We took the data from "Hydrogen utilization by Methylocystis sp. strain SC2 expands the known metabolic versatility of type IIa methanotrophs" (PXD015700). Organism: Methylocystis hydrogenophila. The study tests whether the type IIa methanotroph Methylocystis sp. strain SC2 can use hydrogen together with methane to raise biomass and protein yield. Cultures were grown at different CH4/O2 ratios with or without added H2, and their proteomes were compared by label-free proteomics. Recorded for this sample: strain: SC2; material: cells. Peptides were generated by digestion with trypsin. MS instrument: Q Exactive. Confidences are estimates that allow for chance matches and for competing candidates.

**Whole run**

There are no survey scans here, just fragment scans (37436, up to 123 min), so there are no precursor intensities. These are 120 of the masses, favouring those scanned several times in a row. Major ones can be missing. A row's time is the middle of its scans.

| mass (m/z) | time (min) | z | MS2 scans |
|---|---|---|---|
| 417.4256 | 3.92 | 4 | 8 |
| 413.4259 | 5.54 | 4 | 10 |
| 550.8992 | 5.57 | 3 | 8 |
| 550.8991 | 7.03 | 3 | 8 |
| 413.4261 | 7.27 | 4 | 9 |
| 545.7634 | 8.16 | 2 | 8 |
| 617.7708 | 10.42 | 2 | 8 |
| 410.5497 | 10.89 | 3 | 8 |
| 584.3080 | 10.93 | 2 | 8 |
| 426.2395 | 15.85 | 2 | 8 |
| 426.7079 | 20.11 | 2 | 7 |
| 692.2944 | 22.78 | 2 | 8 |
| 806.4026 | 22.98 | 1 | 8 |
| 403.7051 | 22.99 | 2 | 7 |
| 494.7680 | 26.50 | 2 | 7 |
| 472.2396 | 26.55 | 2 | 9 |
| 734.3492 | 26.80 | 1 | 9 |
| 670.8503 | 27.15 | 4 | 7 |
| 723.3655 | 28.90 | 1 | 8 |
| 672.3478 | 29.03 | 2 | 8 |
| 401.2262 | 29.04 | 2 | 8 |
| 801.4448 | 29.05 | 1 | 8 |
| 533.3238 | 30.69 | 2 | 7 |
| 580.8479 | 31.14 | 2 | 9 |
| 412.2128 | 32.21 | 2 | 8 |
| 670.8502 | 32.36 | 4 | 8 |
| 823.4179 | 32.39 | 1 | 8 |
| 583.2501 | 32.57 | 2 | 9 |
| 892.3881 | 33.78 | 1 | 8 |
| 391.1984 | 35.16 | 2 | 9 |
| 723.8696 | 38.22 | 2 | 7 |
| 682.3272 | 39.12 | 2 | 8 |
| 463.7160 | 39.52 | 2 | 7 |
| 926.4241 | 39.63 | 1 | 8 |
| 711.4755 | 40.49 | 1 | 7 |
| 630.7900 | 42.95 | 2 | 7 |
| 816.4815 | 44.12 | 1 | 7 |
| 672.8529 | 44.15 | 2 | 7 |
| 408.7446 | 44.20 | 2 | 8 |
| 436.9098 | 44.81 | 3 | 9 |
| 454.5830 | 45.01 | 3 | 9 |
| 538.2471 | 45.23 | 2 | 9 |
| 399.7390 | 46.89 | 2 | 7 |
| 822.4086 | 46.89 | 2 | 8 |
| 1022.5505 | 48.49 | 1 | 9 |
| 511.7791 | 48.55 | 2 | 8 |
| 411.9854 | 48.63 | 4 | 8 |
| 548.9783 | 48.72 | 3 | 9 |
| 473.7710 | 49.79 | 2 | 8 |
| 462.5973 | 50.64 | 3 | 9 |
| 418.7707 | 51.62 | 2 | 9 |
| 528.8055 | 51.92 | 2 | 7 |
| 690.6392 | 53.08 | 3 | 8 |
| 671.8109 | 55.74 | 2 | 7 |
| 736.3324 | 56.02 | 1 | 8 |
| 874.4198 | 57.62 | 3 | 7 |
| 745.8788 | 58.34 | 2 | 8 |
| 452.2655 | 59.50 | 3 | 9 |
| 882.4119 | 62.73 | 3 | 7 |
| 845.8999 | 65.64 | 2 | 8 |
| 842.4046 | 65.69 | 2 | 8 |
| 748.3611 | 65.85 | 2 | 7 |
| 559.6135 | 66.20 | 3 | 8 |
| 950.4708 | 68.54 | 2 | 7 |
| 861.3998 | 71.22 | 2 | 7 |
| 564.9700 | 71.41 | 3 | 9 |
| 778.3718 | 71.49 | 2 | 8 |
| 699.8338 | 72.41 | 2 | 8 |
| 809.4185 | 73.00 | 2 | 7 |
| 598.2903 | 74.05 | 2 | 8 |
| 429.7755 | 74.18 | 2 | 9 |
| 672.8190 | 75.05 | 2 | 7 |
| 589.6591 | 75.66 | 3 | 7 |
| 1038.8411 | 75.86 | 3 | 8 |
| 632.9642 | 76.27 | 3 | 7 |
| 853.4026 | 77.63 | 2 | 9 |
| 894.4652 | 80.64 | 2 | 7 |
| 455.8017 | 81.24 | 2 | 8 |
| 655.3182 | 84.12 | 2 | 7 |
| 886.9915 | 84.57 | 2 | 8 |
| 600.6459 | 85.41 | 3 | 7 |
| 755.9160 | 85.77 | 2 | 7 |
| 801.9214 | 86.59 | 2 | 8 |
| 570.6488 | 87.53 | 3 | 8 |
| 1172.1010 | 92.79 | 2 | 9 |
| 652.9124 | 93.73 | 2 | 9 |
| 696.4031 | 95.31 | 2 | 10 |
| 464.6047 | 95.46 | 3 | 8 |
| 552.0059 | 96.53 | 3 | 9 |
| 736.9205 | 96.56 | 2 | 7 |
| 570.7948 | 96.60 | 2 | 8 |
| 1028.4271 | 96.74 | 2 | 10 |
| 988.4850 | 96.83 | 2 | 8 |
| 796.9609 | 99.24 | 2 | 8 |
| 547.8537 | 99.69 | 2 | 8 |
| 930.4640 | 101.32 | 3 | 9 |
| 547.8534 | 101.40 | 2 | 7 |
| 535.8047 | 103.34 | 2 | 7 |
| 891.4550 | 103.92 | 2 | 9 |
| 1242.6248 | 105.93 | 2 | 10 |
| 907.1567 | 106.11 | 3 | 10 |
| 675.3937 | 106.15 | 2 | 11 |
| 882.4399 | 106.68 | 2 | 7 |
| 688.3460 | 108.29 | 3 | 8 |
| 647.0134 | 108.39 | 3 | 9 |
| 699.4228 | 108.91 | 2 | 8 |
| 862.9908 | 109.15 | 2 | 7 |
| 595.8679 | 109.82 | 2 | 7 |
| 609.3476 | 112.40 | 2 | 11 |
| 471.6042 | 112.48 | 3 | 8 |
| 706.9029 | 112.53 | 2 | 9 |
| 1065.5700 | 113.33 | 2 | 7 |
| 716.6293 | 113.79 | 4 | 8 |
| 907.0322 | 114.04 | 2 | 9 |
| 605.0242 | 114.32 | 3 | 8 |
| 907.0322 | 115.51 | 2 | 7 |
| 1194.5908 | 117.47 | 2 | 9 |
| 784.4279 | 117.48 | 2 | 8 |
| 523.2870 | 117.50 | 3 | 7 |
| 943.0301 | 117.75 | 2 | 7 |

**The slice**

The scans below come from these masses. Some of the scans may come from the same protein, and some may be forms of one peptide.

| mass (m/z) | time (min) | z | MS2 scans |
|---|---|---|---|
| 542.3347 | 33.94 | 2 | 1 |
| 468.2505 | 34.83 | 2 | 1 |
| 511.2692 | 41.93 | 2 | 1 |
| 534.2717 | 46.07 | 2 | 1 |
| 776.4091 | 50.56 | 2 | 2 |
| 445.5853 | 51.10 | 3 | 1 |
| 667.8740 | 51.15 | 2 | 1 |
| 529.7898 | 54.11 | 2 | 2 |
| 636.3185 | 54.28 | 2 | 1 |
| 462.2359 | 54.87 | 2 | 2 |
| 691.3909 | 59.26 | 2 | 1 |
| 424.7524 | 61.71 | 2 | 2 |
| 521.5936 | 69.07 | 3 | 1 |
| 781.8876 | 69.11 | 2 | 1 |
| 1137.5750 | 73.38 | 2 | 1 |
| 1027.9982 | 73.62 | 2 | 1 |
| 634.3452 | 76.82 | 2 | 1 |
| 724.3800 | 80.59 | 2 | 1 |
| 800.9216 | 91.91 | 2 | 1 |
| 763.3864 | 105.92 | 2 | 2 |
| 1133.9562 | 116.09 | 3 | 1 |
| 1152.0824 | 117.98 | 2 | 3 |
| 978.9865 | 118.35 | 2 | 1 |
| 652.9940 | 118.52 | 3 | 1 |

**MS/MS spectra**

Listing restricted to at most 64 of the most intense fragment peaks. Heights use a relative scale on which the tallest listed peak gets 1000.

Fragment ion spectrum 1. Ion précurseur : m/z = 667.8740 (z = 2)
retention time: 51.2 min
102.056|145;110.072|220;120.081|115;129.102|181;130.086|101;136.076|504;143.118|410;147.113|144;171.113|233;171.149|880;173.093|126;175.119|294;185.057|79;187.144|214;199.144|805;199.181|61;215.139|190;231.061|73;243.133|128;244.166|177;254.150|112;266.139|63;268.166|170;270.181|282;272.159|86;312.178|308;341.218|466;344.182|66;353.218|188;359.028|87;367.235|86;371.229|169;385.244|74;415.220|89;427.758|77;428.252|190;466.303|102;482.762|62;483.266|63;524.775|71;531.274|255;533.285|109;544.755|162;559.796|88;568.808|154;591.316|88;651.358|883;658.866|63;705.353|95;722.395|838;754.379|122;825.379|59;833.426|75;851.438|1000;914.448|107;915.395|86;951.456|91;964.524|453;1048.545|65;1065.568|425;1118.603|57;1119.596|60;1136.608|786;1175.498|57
Assigned peaks: 175.119 -> y1+; 312.178 -> y2+; 651.358 -> y5+; 722.395 -> y6+; 851.438 -> y7+; 964.524 -> y8+; 482.762 -> y8++; 1065.568 -> y9+; 533.285 -> y9++; 1136.608 -> y10+; 568.808 -> y10++; 199.144 -> b2+; 270.181 -> b3+; 371.229 -> b4+; 833.426 -> y7-H2O+; 1048.545 -> y9-NH3+; 524.775 -> y9-NH3++; 1118.603 -> y10-H2O+; 559.796 -> y10-H2O++; 353.218 -> b4-H2O+; 466.303 -> b5-H2O+; 171.149 -> a2+; 658.866 -> prec-H2O++; 143.118 -> VA-CO internal; 171.113 -> VA internal; 173.093 -> AT internal; 187.144 -> TL-CO internal; 215.139 -> TL internal; 243.133 -> LE internal; 254.150 -> VAT-H2O internal; 272.159 -> VAT internal; 344.182 -> TLE internal; 385.244 -> VATL internal; 415.220 -> ATLE internal; 102.056 -> immonium E; 110.072 -> immonium H; 483.266 -> y8++ isotope
Peptide candidates:
#1 VVATLEAPLEHR 99%
Protein: Anthranilate synthase component 1 (trpE, A0A3G8M4E3, Methylocystis rosea)

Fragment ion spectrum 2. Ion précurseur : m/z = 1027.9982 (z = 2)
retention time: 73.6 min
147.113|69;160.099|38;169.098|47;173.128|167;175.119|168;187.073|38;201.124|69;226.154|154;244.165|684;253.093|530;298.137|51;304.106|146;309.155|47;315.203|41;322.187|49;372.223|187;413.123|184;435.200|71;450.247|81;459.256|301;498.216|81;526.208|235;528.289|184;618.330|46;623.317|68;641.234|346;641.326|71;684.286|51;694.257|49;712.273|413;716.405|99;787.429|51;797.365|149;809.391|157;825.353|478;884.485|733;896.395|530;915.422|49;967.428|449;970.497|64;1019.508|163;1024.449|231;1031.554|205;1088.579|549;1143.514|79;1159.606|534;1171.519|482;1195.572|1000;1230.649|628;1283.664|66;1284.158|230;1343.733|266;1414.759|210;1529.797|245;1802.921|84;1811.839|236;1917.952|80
Assigned peaks: 147.113 -> y1+; 244.165 -> y2+; 315.203 -> y3+; 372.223 -> y4+; 459.256 -> y5+; 787.429 -> y9+; 884.485 -> y10+; 1031.554 -> y11+; 1088.579 -> y12+; 1159.606 -> y13+; 1230.649 -> y14+; 1343.733 -> y15+; 1414.759 -> y16+; 1529.797 -> y17+; 1802.921 -> y19+; 1917.952 -> y20+; 253.093 -> b2+; 413.123 -> b3+; 526.208 -> b4+; 641.234 -> b5+; 712.273 -> b6+; 825.353 -> b7+; 896.395 -> b8+; 967.428 -> b9+; 1024.449 -> b10+; 1171.519 -> b11+; 1811.839 -> b19+; 226.154 -> y2-H2O+; 694.257 -> b6-H2O+; 498.216 -> a4+; 797.365 -> a7+; 169.098 -> PA internal; 173.128 -> TV-CO internal; 187.073 -> DA internal; 201.124 -> TV internal
Peptide candidates:
#1 HDC[+57.0215]IDALAAGFPAGTVSGAPK 99%
Protein: Anthranilate synthase component 1 (trpE, A0A3G8M4E3, Methylocystis rosea)

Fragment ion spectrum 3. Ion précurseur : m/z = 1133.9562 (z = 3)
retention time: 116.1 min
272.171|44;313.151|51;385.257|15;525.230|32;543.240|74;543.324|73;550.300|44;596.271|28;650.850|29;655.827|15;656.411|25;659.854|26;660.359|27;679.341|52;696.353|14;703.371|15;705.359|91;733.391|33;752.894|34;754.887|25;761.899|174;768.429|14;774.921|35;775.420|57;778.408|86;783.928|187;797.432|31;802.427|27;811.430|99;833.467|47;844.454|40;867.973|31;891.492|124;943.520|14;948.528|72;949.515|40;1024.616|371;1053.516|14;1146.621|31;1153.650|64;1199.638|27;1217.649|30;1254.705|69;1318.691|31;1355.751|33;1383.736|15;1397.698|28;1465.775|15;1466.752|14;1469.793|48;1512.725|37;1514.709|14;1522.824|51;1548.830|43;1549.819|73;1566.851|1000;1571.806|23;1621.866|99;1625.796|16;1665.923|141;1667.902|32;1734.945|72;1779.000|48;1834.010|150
Assigned peaks: no ion series assigned
Peptide candidates: not identified

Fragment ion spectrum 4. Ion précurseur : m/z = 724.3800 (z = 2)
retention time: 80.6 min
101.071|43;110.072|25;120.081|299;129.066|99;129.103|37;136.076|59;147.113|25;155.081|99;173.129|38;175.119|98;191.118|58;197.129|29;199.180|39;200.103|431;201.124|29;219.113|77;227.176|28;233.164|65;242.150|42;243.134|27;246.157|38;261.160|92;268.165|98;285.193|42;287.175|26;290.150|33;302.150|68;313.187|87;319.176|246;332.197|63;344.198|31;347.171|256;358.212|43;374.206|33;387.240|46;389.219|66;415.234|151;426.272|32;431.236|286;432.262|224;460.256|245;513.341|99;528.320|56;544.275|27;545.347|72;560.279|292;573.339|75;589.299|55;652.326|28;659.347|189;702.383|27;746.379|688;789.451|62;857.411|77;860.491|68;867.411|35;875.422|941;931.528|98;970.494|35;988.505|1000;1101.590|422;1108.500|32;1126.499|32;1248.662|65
Assigned peaks: 175.119 -> y1+; 246.157 -> y2+; 431.236 -> y5+; 560.279 -> y6+; 659.347 -> y7+; 746.379 -> y8+; 875.422 -> y9+; 988.505 -> y10+; 1101.590 -> y11+; 1248.662 -> y12+; 129.066 -> b2+; 200.103 -> b3+; 347.171 -> b4+; 460.256 -> b5+; 573.339 -> b6+; 702.383 -> b7+; 857.411 -> y9-H2O+; 970.494 -> y10-H2O+; 101.071 -> a2+; 319.176 -> a4+; 432.262 -> a5+; 545.347 -> a6+; 191.118 -> AF-CO internal; 199.180 -> LL-CO internal; 219.113 -> AF internal; 227.176 -> LL internal; 233.164 -> FL-CO internal; 243.134 -> LE internal; 261.160 -> FL internal; 290.150 -> AAF internal; 332.197 -> AFL internal; 120.081 -> immonium F
Peptide candidates:
#1 GAAFLLESVEGGAAR 99%
Protein: Anthranilate synthase component 1 (trpE, A0A3G8M4E3, Methylocystis rosea)

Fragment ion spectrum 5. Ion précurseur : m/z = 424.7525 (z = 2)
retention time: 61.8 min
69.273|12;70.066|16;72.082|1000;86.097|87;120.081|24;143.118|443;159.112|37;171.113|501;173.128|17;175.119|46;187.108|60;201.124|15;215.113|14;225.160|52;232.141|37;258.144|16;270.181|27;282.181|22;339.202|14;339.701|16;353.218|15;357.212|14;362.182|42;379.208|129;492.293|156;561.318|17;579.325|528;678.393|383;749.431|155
Assigned peaks: 175.119 -> y1+; 232.141 -> y2+; 379.208 -> y3+; 492.293 -> y4+; 579.325 -> y5+; 678.393 -> y6+; 339.701 -> y6++; 749.431 -> y7+; 171.113 -> b2+; 270.181 -> b3+; 357.212 -> b4+; 215.113 -> y2-NH3+; 362.182 -> y3-NH3+; 561.318 -> y5-H2O+; 339.202 -> b4-H2O+; 143.118 -> a2+; 159.112 -> VS-CO internal; 173.128 -> SI-CO internal; 187.108 -> VS internal; 201.124 -> SI internal; 258.144 -> AVS internal; 72.082 -> immonium V; 86.097 -> immonium L/I; 120.081 -> immonium F
Peptide candidates:
#1 VAVSIFGR 99%
Protein: Transcription termination/antitermination protein NusG (nusG, A0A3G8M896, Methylocystis rosea)

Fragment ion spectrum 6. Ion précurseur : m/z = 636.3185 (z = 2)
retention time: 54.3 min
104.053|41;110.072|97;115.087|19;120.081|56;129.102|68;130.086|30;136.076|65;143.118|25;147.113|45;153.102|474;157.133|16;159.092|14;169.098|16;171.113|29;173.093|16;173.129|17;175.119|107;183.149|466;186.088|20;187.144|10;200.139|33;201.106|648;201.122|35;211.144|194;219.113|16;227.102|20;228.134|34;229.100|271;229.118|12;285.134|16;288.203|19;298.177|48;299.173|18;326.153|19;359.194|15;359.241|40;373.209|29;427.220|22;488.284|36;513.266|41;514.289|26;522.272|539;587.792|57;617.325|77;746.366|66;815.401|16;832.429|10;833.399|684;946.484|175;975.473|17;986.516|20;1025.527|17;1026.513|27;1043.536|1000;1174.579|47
Assigned peaks: 175.119 -> y1+; 288.203 -> y2+; 359.241 -> y3+; 488.284 -> y4+; 617.325 -> y5+; 746.366 -> y6+; 833.399 -> y7+; 946.484 -> y8+; 1043.536 -> y9+; 522.272 -> y9++; 1174.579 -> y10+; 587.792 -> y10++; 229.100 -> b2+; 326.153 -> b3+; 1025.527 -> y9-H2O+; 1026.513 -> y9-NH3+; 513.266 -> y9-H2O++; 201.106 -> a2+; 173.129 -> IS-CO internal; 183.149 -> PI-CO internal; 201.122 -> IS internal; 211.144 -> PI internal; 298.177 -> PIS internal; 427.220 -> PISE internal; 104.053 -> immonium M
Peptide candidates:
#1 PMPISEEEALR 99%
Protein: Transcription termination/antitermination protein NusG (nusG, A0A3G8M896, Methylocystis rosea)

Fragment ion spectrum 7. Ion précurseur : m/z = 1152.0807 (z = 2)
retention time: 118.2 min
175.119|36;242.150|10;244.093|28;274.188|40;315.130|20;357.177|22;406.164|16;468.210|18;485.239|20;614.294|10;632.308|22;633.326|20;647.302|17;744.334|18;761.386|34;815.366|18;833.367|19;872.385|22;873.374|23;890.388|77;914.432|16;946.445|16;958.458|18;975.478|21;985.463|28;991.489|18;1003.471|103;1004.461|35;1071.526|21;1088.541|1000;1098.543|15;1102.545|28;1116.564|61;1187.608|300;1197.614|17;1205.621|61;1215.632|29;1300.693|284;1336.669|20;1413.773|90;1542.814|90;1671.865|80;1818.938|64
Assigned peaks: 175.119 -> y1+; 274.188 -> y2+; 991.489 -> y8+; 1088.541 -> y9+; 1187.608 -> y10+; 1300.693 -> y11+; 1413.773 -> y12+; 1542.814 -> y13+; 1671.865 -> y14+; 1818.938 -> y15+; 242.150 -> b3+; 357.177 -> b4+; 485.239 -> b5+; 632.308 -> b6+; 890.388 -> b8+; 1003.471 -> b9+; 1116.564 -> b10+; 1215.632 -> b11+; 1071.526 -> y9-NH3+; 468.210 -> b5-NH3+; 614.294 -> b6-H2O+; 872.385 -> b8-H2O+; 873.374 -> b8-NH3+; 985.463 -> b9-H2O+; 1098.543 -> b10-H2O+; 1197.614 -> b11-H2O+; 975.478 -> a9+; 244.093 -> DQ internal; 315.130 -> ADQ internal; 406.164 -> FEE internal
Peptide candidates:
#1 GLADQFEEILVPTEQVMEVR 99%
Protein: Transcription termination/antitermination protein NusG (nusG, A0A3G8M896, Methylocystis rosea)

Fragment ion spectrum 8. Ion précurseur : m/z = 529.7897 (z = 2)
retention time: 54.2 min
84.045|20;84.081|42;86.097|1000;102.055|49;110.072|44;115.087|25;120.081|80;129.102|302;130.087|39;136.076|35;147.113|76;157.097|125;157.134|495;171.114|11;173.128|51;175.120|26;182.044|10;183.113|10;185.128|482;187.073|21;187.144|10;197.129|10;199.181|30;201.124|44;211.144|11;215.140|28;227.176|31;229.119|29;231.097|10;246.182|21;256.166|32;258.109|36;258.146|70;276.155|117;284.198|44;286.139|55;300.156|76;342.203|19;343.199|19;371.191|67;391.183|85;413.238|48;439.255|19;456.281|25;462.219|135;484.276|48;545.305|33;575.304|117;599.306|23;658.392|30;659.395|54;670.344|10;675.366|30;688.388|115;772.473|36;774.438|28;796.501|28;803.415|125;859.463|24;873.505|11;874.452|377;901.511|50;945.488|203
Assigned peaks: 147.113 -> y1+; 276.155 -> y2+; 391.183 -> y3+; 462.219 -> y4+; 575.304 -> y5+; 688.388 -> y6+; 803.415 -> y7+; 874.452 -> y8+; 945.488 -> y9+; 185.128 -> b2+; 256.166 -> b3+; 371.191 -> b4+; 484.276 -> b5+; 129.102 -> y1-H2O+; 130.087 -> y1-NH3+; 258.146 -> y2-H2O+; 157.134 -> a2+; 343.199 -> a4+; 456.281 -> a5+; 187.073 -> AD internal; 199.181 -> LL-CO internal; 201.124 -> DL-CO internal; 227.176 -> LL internal; 229.119 -> DL internal; 258.109 -> AAD internal; 300.156 -> ADL internal; 342.203 -> DLL internal; 413.238 -> ADLL internal; 84.045 -> immonium E-H2O; 84.081 -> immonium K-NH3; 86.097 -> immonium L/I; 102.055 -> immonium E
Peptide candidates:
#1 LAADLLADEK 99%
Protein: Anthranilate synthase component 1 (trpE, A0A3G8M4E3, Methylocystis rosea)

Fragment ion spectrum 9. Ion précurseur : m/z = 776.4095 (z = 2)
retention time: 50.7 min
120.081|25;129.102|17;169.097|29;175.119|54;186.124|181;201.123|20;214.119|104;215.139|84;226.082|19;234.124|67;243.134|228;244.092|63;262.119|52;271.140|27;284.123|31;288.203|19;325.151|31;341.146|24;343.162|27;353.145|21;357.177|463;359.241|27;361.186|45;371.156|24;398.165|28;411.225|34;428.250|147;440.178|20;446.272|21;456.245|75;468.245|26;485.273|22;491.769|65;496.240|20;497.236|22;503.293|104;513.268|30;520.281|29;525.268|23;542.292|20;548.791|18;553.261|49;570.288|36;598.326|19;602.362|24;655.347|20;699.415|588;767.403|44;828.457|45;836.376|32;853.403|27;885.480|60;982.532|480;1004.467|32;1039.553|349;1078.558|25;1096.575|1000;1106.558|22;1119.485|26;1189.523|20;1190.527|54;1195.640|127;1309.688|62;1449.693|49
Assigned peaks: 175.119 -> y1+; 288.203 -> y2+; 359.241 -> y3+; 446.272 -> y4+; 503.293 -> y5+; 602.362 -> y6+; 699.415 -> y7+; 828.457 -> y8+; 885.480 -> y9+; 982.532 -> y10+; 491.769 -> y10++; 1039.553 -> y11+; 520.281 -> y11++; 1096.575 -> y12+; 548.791 -> y12++; 1195.640 -> y13+; 598.326 -> y13++; 1309.688 -> y14+; 655.347 -> y14++; 243.134 -> b2+; 357.177 -> b3+; 456.245 -> b4+; 513.268 -> b5+; 570.288 -> b6+; 853.403 -> b9+; 1078.558 -> y12-H2O+; 496.240 -> b5-NH3+; 553.261 -> b6-NH3+; 836.376 -> b9-NH3+; 215.139 -> a2+; 428.250 -> a4+; 485.273 -> a5+; 542.292 -> a6+; 767.403 -> prec-H2O++; 186.124 -> NV-CO internal; 214.119 -> NV internal; 226.082 -> EN-H2O internal; 244.092 -> EN internal; 271.140 -> NVG internal; 284.123 -> PGE internal; 325.151 -> ENV-H2O internal; 341.146 -> GPGE internal; 343.162 -> ENV internal
Peptide candidates:
#1 LENVGGPGEPVGSAIR 99%
Protein: Uncharacterized protein (EHO51_05265, A0A3G8M5N8, Methylocystis rosea)

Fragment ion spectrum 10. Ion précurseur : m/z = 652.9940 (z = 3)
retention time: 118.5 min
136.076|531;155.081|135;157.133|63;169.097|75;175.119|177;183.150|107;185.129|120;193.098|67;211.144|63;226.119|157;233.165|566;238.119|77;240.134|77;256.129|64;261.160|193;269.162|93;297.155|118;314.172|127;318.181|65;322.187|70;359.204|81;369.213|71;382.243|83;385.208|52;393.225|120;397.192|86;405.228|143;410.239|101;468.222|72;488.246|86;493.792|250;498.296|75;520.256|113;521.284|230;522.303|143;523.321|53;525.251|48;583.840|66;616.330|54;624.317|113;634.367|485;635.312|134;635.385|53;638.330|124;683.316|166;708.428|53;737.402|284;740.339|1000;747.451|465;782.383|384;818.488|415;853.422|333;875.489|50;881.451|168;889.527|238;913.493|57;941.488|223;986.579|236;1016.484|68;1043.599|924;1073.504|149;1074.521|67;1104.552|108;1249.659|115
Assigned peaks: 175.119 -> y1+; 405.228 -> y3+; 520.256 -> y4+; 683.316 -> y5+; 740.339 -> y6+; 853.422 -> y7+; 1016.484 -> y8+; 1073.504 -> y9+; 211.144 -> b2+; 638.330 -> b7+; 737.402 -> b8+; 941.488 -> b10+; 1104.552 -> b11+; 183.150 -> a2+; 913.493 -> a10+; 397.192 -> PPMA internal; 525.251 -> PPMAAG internal; 136.076 -> immonium Y
Peptide candidates:
#1 LPPMAAGVFGYLGYDMVR 99%
Protein: Anthranilate synthase component 1 (trpE, A0A3G8M4E3, Methylocystis rosea)
Probable co-eluting peptide: FLGPAALLQAFR [z=2] - 261.160 -> b2+; 318.181 -> b3+; 322.187 -> y2+; 393.225 -> y3+; 521.284 -> y4+; 634.367 -> y5+; 747.451 -> y6+; 818.488 -> y7+; 889.527 -> y8+; 986.579 -> y9+; 1043.599 -> y10+

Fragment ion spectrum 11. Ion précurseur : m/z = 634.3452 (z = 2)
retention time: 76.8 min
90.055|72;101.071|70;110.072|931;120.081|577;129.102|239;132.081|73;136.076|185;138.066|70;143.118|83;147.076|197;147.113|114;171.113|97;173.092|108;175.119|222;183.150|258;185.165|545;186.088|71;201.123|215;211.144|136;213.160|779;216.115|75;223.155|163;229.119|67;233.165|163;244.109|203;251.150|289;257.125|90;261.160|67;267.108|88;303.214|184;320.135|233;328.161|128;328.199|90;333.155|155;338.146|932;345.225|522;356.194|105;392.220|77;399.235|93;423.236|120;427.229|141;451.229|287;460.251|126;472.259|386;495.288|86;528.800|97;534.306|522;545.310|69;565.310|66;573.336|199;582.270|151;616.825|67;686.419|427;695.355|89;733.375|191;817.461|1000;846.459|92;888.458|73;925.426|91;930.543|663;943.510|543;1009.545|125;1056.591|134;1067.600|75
Assigned peaks: 175.119 -> y1+; 345.225 -> y3+; 460.251 -> y4+; 573.336 -> y5+; 686.419 -> y6+; 817.461 -> y7+; 930.543 -> y8+; 1067.600 -> y9+; 534.306 -> y9++; 338.146 -> b3+; 451.229 -> b4+; 582.270 -> b5+; 695.355 -> b6+; 328.199 -> y3-NH3+; 320.135 -> b3-H2O+; 173.092 -> a2+; 423.236 -> a4+; 143.118 -> LG-CO internal; 171.113 -> LG internal; 201.123 -> LD-CO internal; 223.155 -> HL-CO internal; 229.119 -> LD internal; 251.150 -> HL internal; 267.108 -> EH internal; 110.072 -> immonium H
Peptide candidates:
#1 AEHLMLLDLGR 99%
Protein: Anthranilate synthase component 1 (trpE, A0A3G8M4E3, Methylocystis rosea)

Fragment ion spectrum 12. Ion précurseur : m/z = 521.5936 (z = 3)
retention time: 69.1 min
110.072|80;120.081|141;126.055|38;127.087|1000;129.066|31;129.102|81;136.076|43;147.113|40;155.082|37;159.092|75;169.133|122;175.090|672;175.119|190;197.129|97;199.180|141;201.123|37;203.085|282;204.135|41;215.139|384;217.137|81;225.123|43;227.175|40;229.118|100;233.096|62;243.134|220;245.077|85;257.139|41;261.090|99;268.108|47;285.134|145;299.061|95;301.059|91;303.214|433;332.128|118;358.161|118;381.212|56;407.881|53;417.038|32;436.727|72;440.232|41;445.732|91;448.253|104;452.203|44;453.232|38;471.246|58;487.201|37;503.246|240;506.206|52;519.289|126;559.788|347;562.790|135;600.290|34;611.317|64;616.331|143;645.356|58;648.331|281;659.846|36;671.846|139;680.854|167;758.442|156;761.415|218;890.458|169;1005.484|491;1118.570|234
Assigned peaks: 175.119 -> y1+; 303.214 -> y2+; 519.289 -> y4+; 648.331 -> y5+; 761.415 -> y6+; 381.212 -> y6++; 890.458 -> y7+; 445.732 -> y7++; 1005.484 -> y8+; 503.246 -> y8++; 1118.570 -> y9+; 559.788 -> y9++; 616.331 -> y10++; 680.854 -> y11++; 203.085 -> b2+; 332.128 -> b3+; 436.727 -> y7-H2O++; 671.846 -> y11-H2O++; 175.090 -> a2+; 199.180 -> II-CO internal; 201.123 -> ID-CO internal; 215.139 -> EI-CO internal; 225.123 -> EI-H2O internal; 227.175 -> II internal; 229.118 -> ID internal; 233.096 -> ME-CO internal; 243.134 -> EI internal; 245.077 -> DE internal; 261.090 -> ME internal; 358.161 -> IDE internal; 471.246 -> EIID internal; 487.201 -> DELE internal
Peptide candidates:
#1 AMEIIDELETDKR 99%
Protein: Anthranilate synthase component 1 (trpE, A0A3G8M4E3, Methylocystis rosea)

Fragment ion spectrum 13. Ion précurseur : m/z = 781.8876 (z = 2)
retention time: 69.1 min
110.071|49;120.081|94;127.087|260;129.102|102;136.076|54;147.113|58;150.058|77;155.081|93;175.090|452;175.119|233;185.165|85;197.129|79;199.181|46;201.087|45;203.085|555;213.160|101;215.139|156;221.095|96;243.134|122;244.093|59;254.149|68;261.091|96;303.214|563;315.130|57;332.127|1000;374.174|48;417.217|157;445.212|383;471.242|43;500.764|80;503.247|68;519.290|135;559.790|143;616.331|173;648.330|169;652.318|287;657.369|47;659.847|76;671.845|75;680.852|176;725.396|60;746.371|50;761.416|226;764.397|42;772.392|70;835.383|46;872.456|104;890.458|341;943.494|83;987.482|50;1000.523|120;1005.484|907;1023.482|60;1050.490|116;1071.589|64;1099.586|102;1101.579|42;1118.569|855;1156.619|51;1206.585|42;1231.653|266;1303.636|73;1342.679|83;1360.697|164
Same neutral mass as scan 12, at another charge and at about the same time. Shared peaks include scan 12's y6+, y7+, y8+, y8++, y9+, y9++, y10++ and y11++.
Assigned peaks: 175.119 -> y1+; 303.214 -> y2+; 519.290 -> y4+; 648.330 -> y5+; 761.416 -> y6+; 890.458 -> y7+; 1005.484 -> y8+; 503.247 -> y8++; 1118.569 -> y9+; 559.790 -> y9++; 1231.653 -> y10+; 616.331 -> y10++; 1360.697 -> y11+; 680.852 -> y11++; 746.371 -> y12++; 203.085 -> b2+; 332.127 -> b3+; 445.212 -> b4+; 987.482 -> y8-H2O+; 1342.679 -> y11-H2O+; 671.845 -> y11-H2O++; 175.090 -> a2+; 417.217 -> a4+; 215.139 -> EI-CO internal; 243.134 -> EI internal; 261.091 -> ME internal; 374.174 -> MEI internal; 471.242 -> EIID internal
Peptide candidates:
#1 AMEIIDELETDKR 99%
Protein: Anthranilate synthase component 1 (trpE, A0A3G8M4E3, Methylocystis rosea)

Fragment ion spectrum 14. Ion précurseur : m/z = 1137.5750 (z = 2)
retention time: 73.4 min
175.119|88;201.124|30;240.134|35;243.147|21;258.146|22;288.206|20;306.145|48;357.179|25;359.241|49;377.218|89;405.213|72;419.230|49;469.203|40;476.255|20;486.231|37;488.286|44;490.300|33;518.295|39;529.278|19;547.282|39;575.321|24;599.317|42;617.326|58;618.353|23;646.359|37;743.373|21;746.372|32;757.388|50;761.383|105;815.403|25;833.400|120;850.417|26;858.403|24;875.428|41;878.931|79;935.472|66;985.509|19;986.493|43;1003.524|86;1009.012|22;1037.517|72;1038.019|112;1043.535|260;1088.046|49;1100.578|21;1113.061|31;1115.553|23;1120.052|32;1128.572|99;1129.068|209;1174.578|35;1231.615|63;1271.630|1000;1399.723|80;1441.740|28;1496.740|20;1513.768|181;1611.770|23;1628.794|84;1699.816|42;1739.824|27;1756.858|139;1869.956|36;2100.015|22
Relative to scan 6, this peptide measures about 1002.51 Da heavier. Recurring here: scan 6's y2+, y3+, y4+, y5+, y6+, y7+, y9+ and y10+. Shifted by that mass: scan 6's b2+ to 1231.615 (b12+ here).
Assigned peaks: 175.119 -> y1+; 288.206 -> y2+; 359.241 -> y3+; 488.286 -> y4+; 617.326 -> y5+; 746.372 -> y6+; 833.400 -> y7+; 1043.535 -> y9+; 1174.578 -> y10+; 1271.630 -> y11+; 1399.723 -> y12+; 1513.768 -> y13+; 757.388 -> y13++; 1628.794 -> y14+; 1699.816 -> y15+; 850.417 -> y15++; 1756.858 -> y16+; 878.931 -> y16++; 1869.956 -> y17+; 935.472 -> y17++; 1009.012 -> y18++; 1037.517 -> y19++; 1088.046 -> y20++; 201.124 -> b2+; 258.146 -> b3+; 405.213 -> b4+; 518.295 -> b5+; 575.321 -> b6+; 646.359 -> b7+; 761.383 -> b8+; 875.428 -> b9+; 1003.524 -> b10+; 1100.578 -> b11+; 1231.615 -> b12+; 1441.740 -> b14+; 2100.015 -> b20+; 599.317 -> y5-H2O+; 1496.740 -> y13-NH3+; 1611.770 -> y14-NH3+; 1739.824 -> y16-NH3+; 240.134 -> b3-H2O+; 743.373 -> b8-H2O+; 858.403 -> b9-NH3+; 985.509 -> b10-H2O+; 986.493 -> b10-NH3+; 377.218 -> a4+; 490.300 -> a5+; 1128.572 -> prec-H2O++; 1129.068 -> prec-NH3++; 243.147 -> NK internal; 306.145 -> TGF internal; 357.179 -> LGAD internal; 419.230 -> TGFL internal; 1038.019 -> y19++ isotope
Peptide candidates:
#1 VTGFLGADNKPMPISEEEALR 99%
Protein: Transcription termination/antitermination protein NusG (nusG, A0A3G8M896, Methylocystis rosea)

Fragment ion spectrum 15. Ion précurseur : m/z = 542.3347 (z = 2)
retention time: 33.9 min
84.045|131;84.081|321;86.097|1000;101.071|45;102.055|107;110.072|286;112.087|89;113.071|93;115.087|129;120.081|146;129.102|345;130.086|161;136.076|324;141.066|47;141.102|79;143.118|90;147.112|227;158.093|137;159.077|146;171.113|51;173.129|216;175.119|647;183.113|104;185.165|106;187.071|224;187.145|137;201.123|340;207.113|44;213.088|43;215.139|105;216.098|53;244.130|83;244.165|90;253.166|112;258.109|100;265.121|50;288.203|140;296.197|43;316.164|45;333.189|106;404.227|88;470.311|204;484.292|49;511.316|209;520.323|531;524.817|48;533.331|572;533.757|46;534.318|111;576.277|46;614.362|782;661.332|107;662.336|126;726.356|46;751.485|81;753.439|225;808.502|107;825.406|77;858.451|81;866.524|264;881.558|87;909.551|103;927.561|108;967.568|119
Assigned peaks: 175.119 -> y1+; 333.189 -> y3+; 404.227 -> y4+; 614.362 -> y6+; 201.123 -> b2+; 470.311 -> b4+; 751.485 -> b7+; 808.502 -> b8+; 909.551 -> b9+; 158.093 -> y1-NH3+; 316.164 -> y3-NH3+; 753.439 -> y7-NH3+; 866.524 -> y8-NH3+; 967.568 -> y9-NH3+; 484.292 -> y9-NH3++; 183.113 -> b2-H2O+; 296.197 -> b3-H2O+; 173.129 -> a2+; 881.558 -> a9+; 533.331 -> prec-H2O++; 141.066 -> GT-H2O internal; 159.077 -> GT internal; 187.145 -> TI-CO internal; 215.139 -> TI internal; 86.097 -> immonium L/I; 112.087 -> immonium R-NH3
Peptide candidates:
#1 VTIRPIAGTR 99%
Protein: Anthranilate synthase component 1 (trpE, A0A3G8M4E3, Methylocystis rosea)

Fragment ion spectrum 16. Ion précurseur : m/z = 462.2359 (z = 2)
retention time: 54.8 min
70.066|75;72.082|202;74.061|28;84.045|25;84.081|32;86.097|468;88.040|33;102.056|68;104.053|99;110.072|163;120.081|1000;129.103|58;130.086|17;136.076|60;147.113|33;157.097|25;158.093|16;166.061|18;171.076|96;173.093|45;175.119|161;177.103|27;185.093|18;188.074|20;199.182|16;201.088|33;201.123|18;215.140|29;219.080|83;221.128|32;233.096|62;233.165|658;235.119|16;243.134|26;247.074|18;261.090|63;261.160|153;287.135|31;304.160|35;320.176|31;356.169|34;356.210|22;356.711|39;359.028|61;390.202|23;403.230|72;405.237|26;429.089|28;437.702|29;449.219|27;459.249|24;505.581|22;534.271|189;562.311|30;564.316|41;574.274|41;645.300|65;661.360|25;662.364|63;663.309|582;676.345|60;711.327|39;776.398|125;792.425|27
Assigned peaks: 175.119 -> y1+; 304.160 -> y2+; 403.230 -> y3+; 534.271 -> y4+; 663.309 -> y5+; 776.398 -> y6+; 261.160 -> b2+; 390.202 -> b3+; 158.093 -> y1-NH3+; 287.135 -> y2-NH3+; 645.300 -> y5-H2O+; 233.165 -> a2+; 215.140 -> LE-CO internal; 233.096 -> EM-CO internal; 243.134 -> LE internal; 261.090 -> EM internal; 72.082 -> immonium V; 84.045 -> immonium E-H2O; 86.097 -> immonium L/I; 102.056 -> immonium E; 104.053 -> immonium M; 120.081 -> immonium F
Peptide candidates:
#1 FLEMVER 99%
Protein: Anthranilate synthase component 1 (trpE, A0A3G8M4E3, Methylocystis rosea)

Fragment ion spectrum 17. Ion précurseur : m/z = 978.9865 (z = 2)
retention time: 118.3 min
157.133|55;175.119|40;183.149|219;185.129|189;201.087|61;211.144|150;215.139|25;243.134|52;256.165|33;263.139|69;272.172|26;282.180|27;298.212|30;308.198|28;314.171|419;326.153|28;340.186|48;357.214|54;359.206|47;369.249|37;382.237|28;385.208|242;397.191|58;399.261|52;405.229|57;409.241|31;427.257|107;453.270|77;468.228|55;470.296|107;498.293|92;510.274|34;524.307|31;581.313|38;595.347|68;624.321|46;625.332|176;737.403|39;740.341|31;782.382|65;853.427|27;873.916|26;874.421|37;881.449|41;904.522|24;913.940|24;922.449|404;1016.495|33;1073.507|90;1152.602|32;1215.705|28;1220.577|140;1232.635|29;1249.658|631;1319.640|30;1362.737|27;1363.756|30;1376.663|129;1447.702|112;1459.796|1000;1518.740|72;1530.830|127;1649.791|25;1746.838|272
Same neutral mass as scan 10, at another charge and at about the same time. Recurring here: scan 10's b2+, b8+, y1+, y3+, y6+, y7+, y8+ and y9+.
Assigned peaks: 175.119 -> y1+; 405.229 -> y3+; 740.341 -> y6+; 853.427 -> y7+; 1016.495 -> y8+; 1073.507 -> y9+; 1220.577 -> y10+; 1319.640 -> y11+; 1376.663 -> y12+; 1447.702 -> y13+; 1518.740 -> y14+; 1649.791 -> y15+; 1746.838 -> y16+; 873.916 -> y16++; 922.449 -> y17++; 211.144 -> b2+; 308.198 -> b3+; 510.274 -> b5+; 581.313 -> b6+; 737.403 -> b8+; 913.940 -> y17-NH3++; 183.149 -> a2+; 326.153 -> PPM internal; 397.191 -> PPMA internal; 468.228 -> PPMAA internal; 874.421 -> y16++ isotope
Peptide candidates:
#1 LPPMAAGVFGYLGYDMVR 99%
Protein: Anthranilate synthase component 1 (trpE, A0A3G8M4E3, Methylocystis rosea)
Probable co-eluting peptide: LAELAPIPGTLVFFESPR [z=2] - 185.129 -> b2+; 272.172 -> y2+; 314.171 -> b3+; 359.206 -> y3+; 427.257 -> b4+; 498.293 -> b5+; 595.347 -> b6+; 782.382 -> y6+; 881.449 -> y7+; 1152.602 -> y10+; 1249.658 -> y11+; 1362.737 -> y12+; 1459.796 -> y13+; 1530.830 -> y14+

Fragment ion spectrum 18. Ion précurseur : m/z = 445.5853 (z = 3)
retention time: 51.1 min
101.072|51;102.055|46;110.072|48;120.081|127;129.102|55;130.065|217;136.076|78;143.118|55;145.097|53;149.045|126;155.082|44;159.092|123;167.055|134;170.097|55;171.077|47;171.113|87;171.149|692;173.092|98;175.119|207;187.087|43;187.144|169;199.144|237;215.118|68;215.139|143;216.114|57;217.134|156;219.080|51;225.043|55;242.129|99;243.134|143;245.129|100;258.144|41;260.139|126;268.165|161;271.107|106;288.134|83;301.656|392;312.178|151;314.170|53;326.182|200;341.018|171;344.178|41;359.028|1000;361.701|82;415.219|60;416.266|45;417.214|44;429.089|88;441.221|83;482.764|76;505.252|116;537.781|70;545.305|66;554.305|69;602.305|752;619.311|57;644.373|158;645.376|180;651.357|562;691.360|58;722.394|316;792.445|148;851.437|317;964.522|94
Same neutral mass as scan 1, in a different charge state and at about the same time. Shared peaks include scan 1's b2+, y1+, y2+, y5+, y6+, y7+, y8+ and y8++.
Assigned peaks: 175.119 -> y1+; 312.178 -> y2+; 441.221 -> y3+; 554.305 -> y4+; 651.357 -> y5+; 326.182 -> y5++; 722.394 -> y6+; 361.701 -> y6++; 851.437 -> y7+; 964.522 -> y8+; 482.764 -> y8++; 199.144 -> b2+; 417.214 -> y7-H2O++; 171.149 -> a2+; 314.170 -> LEA internal; 415.219 -> ATLE internal; 102.055 -> immonium E; 110.072 -> immonium H
Peptide candidates:
#1 VVATLEAPLEHR 99%
Protein: Anthranilate synthase component 1 (trpE, A0A3G8M4E3, Methylocystis rosea)

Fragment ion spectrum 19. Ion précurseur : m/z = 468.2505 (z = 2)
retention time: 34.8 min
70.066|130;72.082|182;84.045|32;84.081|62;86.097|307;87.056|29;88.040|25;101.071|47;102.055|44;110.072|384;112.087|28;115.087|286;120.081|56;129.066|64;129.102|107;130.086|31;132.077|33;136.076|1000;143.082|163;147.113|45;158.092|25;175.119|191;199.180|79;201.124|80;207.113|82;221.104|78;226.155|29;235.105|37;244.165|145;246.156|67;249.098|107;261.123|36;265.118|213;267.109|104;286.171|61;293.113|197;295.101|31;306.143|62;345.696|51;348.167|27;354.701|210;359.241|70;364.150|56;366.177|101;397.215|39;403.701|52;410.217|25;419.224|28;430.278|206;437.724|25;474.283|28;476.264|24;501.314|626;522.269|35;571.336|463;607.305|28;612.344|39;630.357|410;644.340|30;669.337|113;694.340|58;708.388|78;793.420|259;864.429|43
Assigned peaks: 175.119 -> y1+; 246.156 -> y2+; 359.241 -> y3+; 430.278 -> y4+; 501.314 -> y5+; 630.357 -> y6+; 793.420 -> y7+; 397.215 -> y7++; 143.082 -> b2+; 306.143 -> b3+; 158.092 -> y1-NH3+; 612.344 -> y6-H2O+; 115.087 -> a2+; 265.118 -> YE-CO internal; 293.113 -> YE internal; 364.150 -> AYE internal; 84.045 -> immonium E-H2O; 86.097 -> immonium L/I; 102.055 -> immonium E; 112.087 -> immonium R-NH3; 136.076 -> immonium Y
Peptide candidates:
#1 AAYEAALAR 99%
Protein: Anthranilate synthase component 1 (trpE, A0A3G8M4E3, Methylocystis rosea)

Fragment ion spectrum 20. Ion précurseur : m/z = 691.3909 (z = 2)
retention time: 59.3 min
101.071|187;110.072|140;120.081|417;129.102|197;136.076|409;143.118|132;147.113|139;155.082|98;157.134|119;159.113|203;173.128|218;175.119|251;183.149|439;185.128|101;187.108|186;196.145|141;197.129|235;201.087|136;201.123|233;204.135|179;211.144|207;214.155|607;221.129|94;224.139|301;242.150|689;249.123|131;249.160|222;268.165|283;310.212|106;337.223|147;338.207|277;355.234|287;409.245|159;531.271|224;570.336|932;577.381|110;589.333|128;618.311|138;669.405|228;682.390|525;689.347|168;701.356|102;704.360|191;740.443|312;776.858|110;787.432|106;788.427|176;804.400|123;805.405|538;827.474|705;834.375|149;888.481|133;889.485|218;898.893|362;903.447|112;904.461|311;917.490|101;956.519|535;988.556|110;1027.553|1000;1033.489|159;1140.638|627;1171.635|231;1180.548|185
Assigned peaks: 175.119 -> y1+; 570.336 -> y5+; 669.405 -> y6+; 740.443 -> y7+; 827.474 -> y8+; 956.519 -> y9+; 1027.553 -> y10+; 1140.638 -> y11+; 242.150 -> b2+; 355.234 -> b3+; 224.139 -> b2-H2O+; 337.223 -> b3-H2O+; 338.207 -> b3-NH3+; 409.245 -> b4-NH3+; 101.071 -> a1+; 214.155 -> a2+; 682.390 -> prec-H2O++; 157.134 -> IA-CO internal; 185.128 -> IA internal; 197.129 -> VP internal; 201.087 -> AE internal; 268.165 -> AVP internal
Peptide candidates:
#1 QLIAESAVPQAVR 99%
Protein: Anthranilate synthase component 1 (trpE, A0A3G8M4E3, Methylocystis rosea)
Probable co-eluting peptide: VTFEDVAGVDEAK [z=2] - 147.113 -> y1+; 201.123 -> b2+; 618.311 -> y6+; 689.347 -> y7+; 903.447 -> y9+; 1033.489 -> b10+

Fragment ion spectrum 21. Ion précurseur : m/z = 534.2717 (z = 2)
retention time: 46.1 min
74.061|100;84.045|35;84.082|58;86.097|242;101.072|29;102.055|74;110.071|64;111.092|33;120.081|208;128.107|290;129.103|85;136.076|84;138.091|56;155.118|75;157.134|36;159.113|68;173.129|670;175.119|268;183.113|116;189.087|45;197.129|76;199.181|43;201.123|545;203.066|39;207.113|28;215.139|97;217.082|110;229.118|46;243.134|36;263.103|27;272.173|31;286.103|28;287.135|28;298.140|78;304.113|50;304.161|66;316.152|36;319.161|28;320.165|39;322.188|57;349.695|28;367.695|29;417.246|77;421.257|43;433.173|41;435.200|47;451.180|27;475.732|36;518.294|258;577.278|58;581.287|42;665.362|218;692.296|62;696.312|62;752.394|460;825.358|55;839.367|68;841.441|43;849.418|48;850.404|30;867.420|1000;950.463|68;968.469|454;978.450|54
Assigned peaks: 175.119 -> y1+; 304.161 -> y2+; 417.246 -> y3+; 518.294 -> y4+; 665.362 -> y5+; 752.394 -> y6+; 867.420 -> y7+; 968.469 -> y8+; 201.123 -> b2+; 316.152 -> b3+; 287.135 -> y2-NH3+; 367.695 -> y6-H2O++; 849.418 -> y7-H2O+; 950.463 -> y8-H2O+; 475.732 -> y8-H2O++; 183.113 -> b2-H2O+; 298.140 -> b3-H2O+; 173.129 -> a2+; 189.087 -> TD-CO internal; 197.129 -> TI-H2O internal; 203.066 -> DS internal; 215.139 -> TI internal; 217.082 -> TD internal; 243.134 -> IE internal; 286.103 -> TDS-H2O internal; 304.113 -> TDS internal; 451.180 -> TDSF internal; 74.061 -> immonium T; 84.045 -> immonium E-H2O; 86.097 -> immonium L/I; 102.055 -> immonium E; 120.081 -> immonium F
Peptide candidates:
#1 VTDSFTIER 99%
Protein: Anthranilate synthase component 1 (trpE, A0A3G8M4E3, Methylocystis rosea)

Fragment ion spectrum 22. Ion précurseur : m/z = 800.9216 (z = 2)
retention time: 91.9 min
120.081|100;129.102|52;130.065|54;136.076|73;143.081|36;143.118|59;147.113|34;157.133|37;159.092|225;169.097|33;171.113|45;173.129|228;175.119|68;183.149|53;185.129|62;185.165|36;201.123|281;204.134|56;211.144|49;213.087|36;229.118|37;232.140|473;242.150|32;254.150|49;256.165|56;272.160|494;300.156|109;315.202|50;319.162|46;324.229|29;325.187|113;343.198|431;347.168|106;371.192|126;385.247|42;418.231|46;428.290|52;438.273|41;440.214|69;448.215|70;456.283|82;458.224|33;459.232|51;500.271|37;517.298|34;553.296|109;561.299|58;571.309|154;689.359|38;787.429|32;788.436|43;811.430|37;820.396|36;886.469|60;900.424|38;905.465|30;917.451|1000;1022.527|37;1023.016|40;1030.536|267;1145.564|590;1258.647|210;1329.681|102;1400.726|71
Assigned peaks: no ion series assigned
Peptide candidates: unidentified

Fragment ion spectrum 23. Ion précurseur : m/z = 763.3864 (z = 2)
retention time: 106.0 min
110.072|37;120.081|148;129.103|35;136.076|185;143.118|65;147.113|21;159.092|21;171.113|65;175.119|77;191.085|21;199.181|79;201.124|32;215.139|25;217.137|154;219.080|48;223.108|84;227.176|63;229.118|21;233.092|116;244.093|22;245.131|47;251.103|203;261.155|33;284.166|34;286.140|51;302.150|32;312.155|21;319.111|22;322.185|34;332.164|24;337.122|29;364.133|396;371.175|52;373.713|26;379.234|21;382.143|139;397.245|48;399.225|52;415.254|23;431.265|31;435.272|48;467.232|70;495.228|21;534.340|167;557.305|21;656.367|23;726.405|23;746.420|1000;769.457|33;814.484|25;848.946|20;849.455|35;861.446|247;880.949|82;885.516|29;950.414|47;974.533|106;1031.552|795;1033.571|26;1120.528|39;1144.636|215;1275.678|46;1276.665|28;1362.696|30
Assigned peaks: 175.119 -> y1+; 322.185 -> y2+; 435.272 -> y3+; 534.340 -> y4+; 746.420 -> y6+; 373.713 -> y6++; 861.446 -> y7+; 974.533 -> y8+; 1031.552 -> y9+; 1144.636 -> y10+; 1275.678 -> y11+; 251.103 -> b2+; 382.143 -> b3+; 495.228 -> b4+; 233.092 -> b2-H2O+; 364.133 -> b3-H2O+; 223.108 -> a2+; 467.232 -> a4+; 143.118 -> IG-CO internal; 171.113 -> IG internal; 191.085 -> SM-CO internal; 201.124 -> LD-CO internal; 217.137 -> MI-CO internal; 219.080 -> SM internal; 229.118 -> LD internal; 245.131 -> MI internal; 286.140 -> GLD internal; 312.155 -> PDV internal; 332.164 -> SMI internal; 399.225 -> IGLD internal; 120.081 -> immonium F; 136.076 -> immonium Y
Peptide candidates:
#1 YSMIGLDPDVLFR 50%
#2 YSMIGLDPDVIFR 50%
Protein: Anthranilate synthase component 1 (trpE, A0A3G8M4E3, Methylocystis rosea)

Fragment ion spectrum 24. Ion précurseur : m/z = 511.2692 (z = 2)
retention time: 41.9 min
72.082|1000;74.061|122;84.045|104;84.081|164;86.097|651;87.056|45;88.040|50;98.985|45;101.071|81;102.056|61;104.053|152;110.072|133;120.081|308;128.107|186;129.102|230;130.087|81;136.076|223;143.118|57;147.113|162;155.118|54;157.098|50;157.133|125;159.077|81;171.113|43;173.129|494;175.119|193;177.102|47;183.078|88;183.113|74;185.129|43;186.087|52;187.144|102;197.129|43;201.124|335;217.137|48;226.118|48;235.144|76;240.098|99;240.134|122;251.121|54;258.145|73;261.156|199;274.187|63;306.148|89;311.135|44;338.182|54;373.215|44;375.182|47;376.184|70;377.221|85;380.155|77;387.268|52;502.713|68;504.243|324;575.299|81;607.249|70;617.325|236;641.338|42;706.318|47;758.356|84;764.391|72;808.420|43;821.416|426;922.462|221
Relative to scan 14, this peptide measures about 1252.61 Da lighter. Shared peaks include that scan's b2+ and b3+. Shifted by that mass: that scan's y12+ to 147.113 (y1+ here), y13+ to 261.156 (y2+ here), y14+ to 376.184 (y3+ here), y16+ to 504.243 (y5+ here).
Assigned peaks: 147.113 -> y1+; 261.156 -> y2+; 376.184 -> y3+; 504.243 -> y5+; 617.325 -> y6+; 764.391 -> y7+; 821.416 -> y8+; 922.462 -> y9+; 201.124 -> b2+; 258.145 -> b3+; 129.102 -> y1-H2O+; 130.087 -> y1-NH3+; 183.113 -> b2-H2O+; 240.134 -> b3-H2O+; 173.129 -> a2+; 143.118 -> LG-CO internal; 159.077 -> TG internal; 171.113 -> LG internal; 72.082 -> immonium V; 74.061 -> immonium T; 84.081 -> immonium K-NH3; 86.097 -> immonium L/I; 87.056 -> immonium N; 88.040 -> immonium D; 120.081 -> immonium F
Peptide candidates:
#1 VTGFLGADNK 99%
Protein: Transcription termination/antitermination protein NusG (nusG, A0A3G8M896, Methylocystis rosea)

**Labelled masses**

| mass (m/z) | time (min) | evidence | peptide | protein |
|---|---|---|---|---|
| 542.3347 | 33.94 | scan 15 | VTIRPIAGTR | trpE |
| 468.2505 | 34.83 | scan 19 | AAYEAALAR | trpE |
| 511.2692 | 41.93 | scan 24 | VTGFLGADNK | nusG |
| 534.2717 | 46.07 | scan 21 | VTDSFTIER | trpE |
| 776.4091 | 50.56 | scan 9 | LENVGGPGEPVGSAIR | Uncharacterized protein (A0A3G8M5N8) |
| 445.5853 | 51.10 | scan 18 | VVATLEAPLEHR | trpE |
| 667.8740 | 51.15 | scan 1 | VVATLEAPLEHR | trpE |
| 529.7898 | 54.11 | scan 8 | LAADLLADEK | trpE |
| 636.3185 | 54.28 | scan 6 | PMPISEEEALR | nusG |
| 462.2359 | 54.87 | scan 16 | FLEMVER | trpE |
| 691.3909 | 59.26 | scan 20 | QLIAESAVPQAVR | trpE |
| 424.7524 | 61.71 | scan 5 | VAVSIFGR | nusG |
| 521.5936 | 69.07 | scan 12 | AMEIIDELETDKR | trpE |
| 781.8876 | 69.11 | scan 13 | AMEIIDELETDKR | trpE |
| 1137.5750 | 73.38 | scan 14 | VTGFLGADNKPMPISEEEALR | nusG |
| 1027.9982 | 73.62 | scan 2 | HDC[+57.0215]IDALAAGFPAGTVSGAPK | trpE |
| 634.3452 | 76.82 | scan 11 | AEHLMLLDLGR | trpE |
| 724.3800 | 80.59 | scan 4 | GAAFLLESVEGGAAR | trpE |
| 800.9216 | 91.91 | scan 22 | unlabelled | - |
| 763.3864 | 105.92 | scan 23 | YSMIGLDPDVLFR (I or L uncertain) | trpE |
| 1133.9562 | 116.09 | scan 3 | unlabelled | - |
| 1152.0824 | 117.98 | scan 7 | GLADQFEEILVPTEQVMEVR | nusG |
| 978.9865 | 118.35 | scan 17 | LPPMAAGVFGYLGYDMVR | trpE |
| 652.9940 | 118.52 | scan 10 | LPPMAAGVFGYLGYDMVR | trpE |

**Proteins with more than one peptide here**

- Scans 1, 2, 4, 8, 10, 11, 12, 13, 15, 16, 17, 18, 19, 20, 21 and 23: 13 peptides of Anthranilate synthase component 1 (trpE, A0A3G8M4E3, Methylocystis rosea). These scans cover residues 49-63, 66-78, 110-140, 192-200, 204-215, 237-243, 312-321, 333-342, 345-355, 369-377, 396-416 and 419-431 of its 509 residues.
- Scans 5, 6, 7, 14 and 24: 5 peptides of Transcription termination/antitermination protein NusG (nusG, A0A3G8M896, Methylocystis rosea). These scans cover residues 30-49, 85-105 and 155-162 of its 176 residues.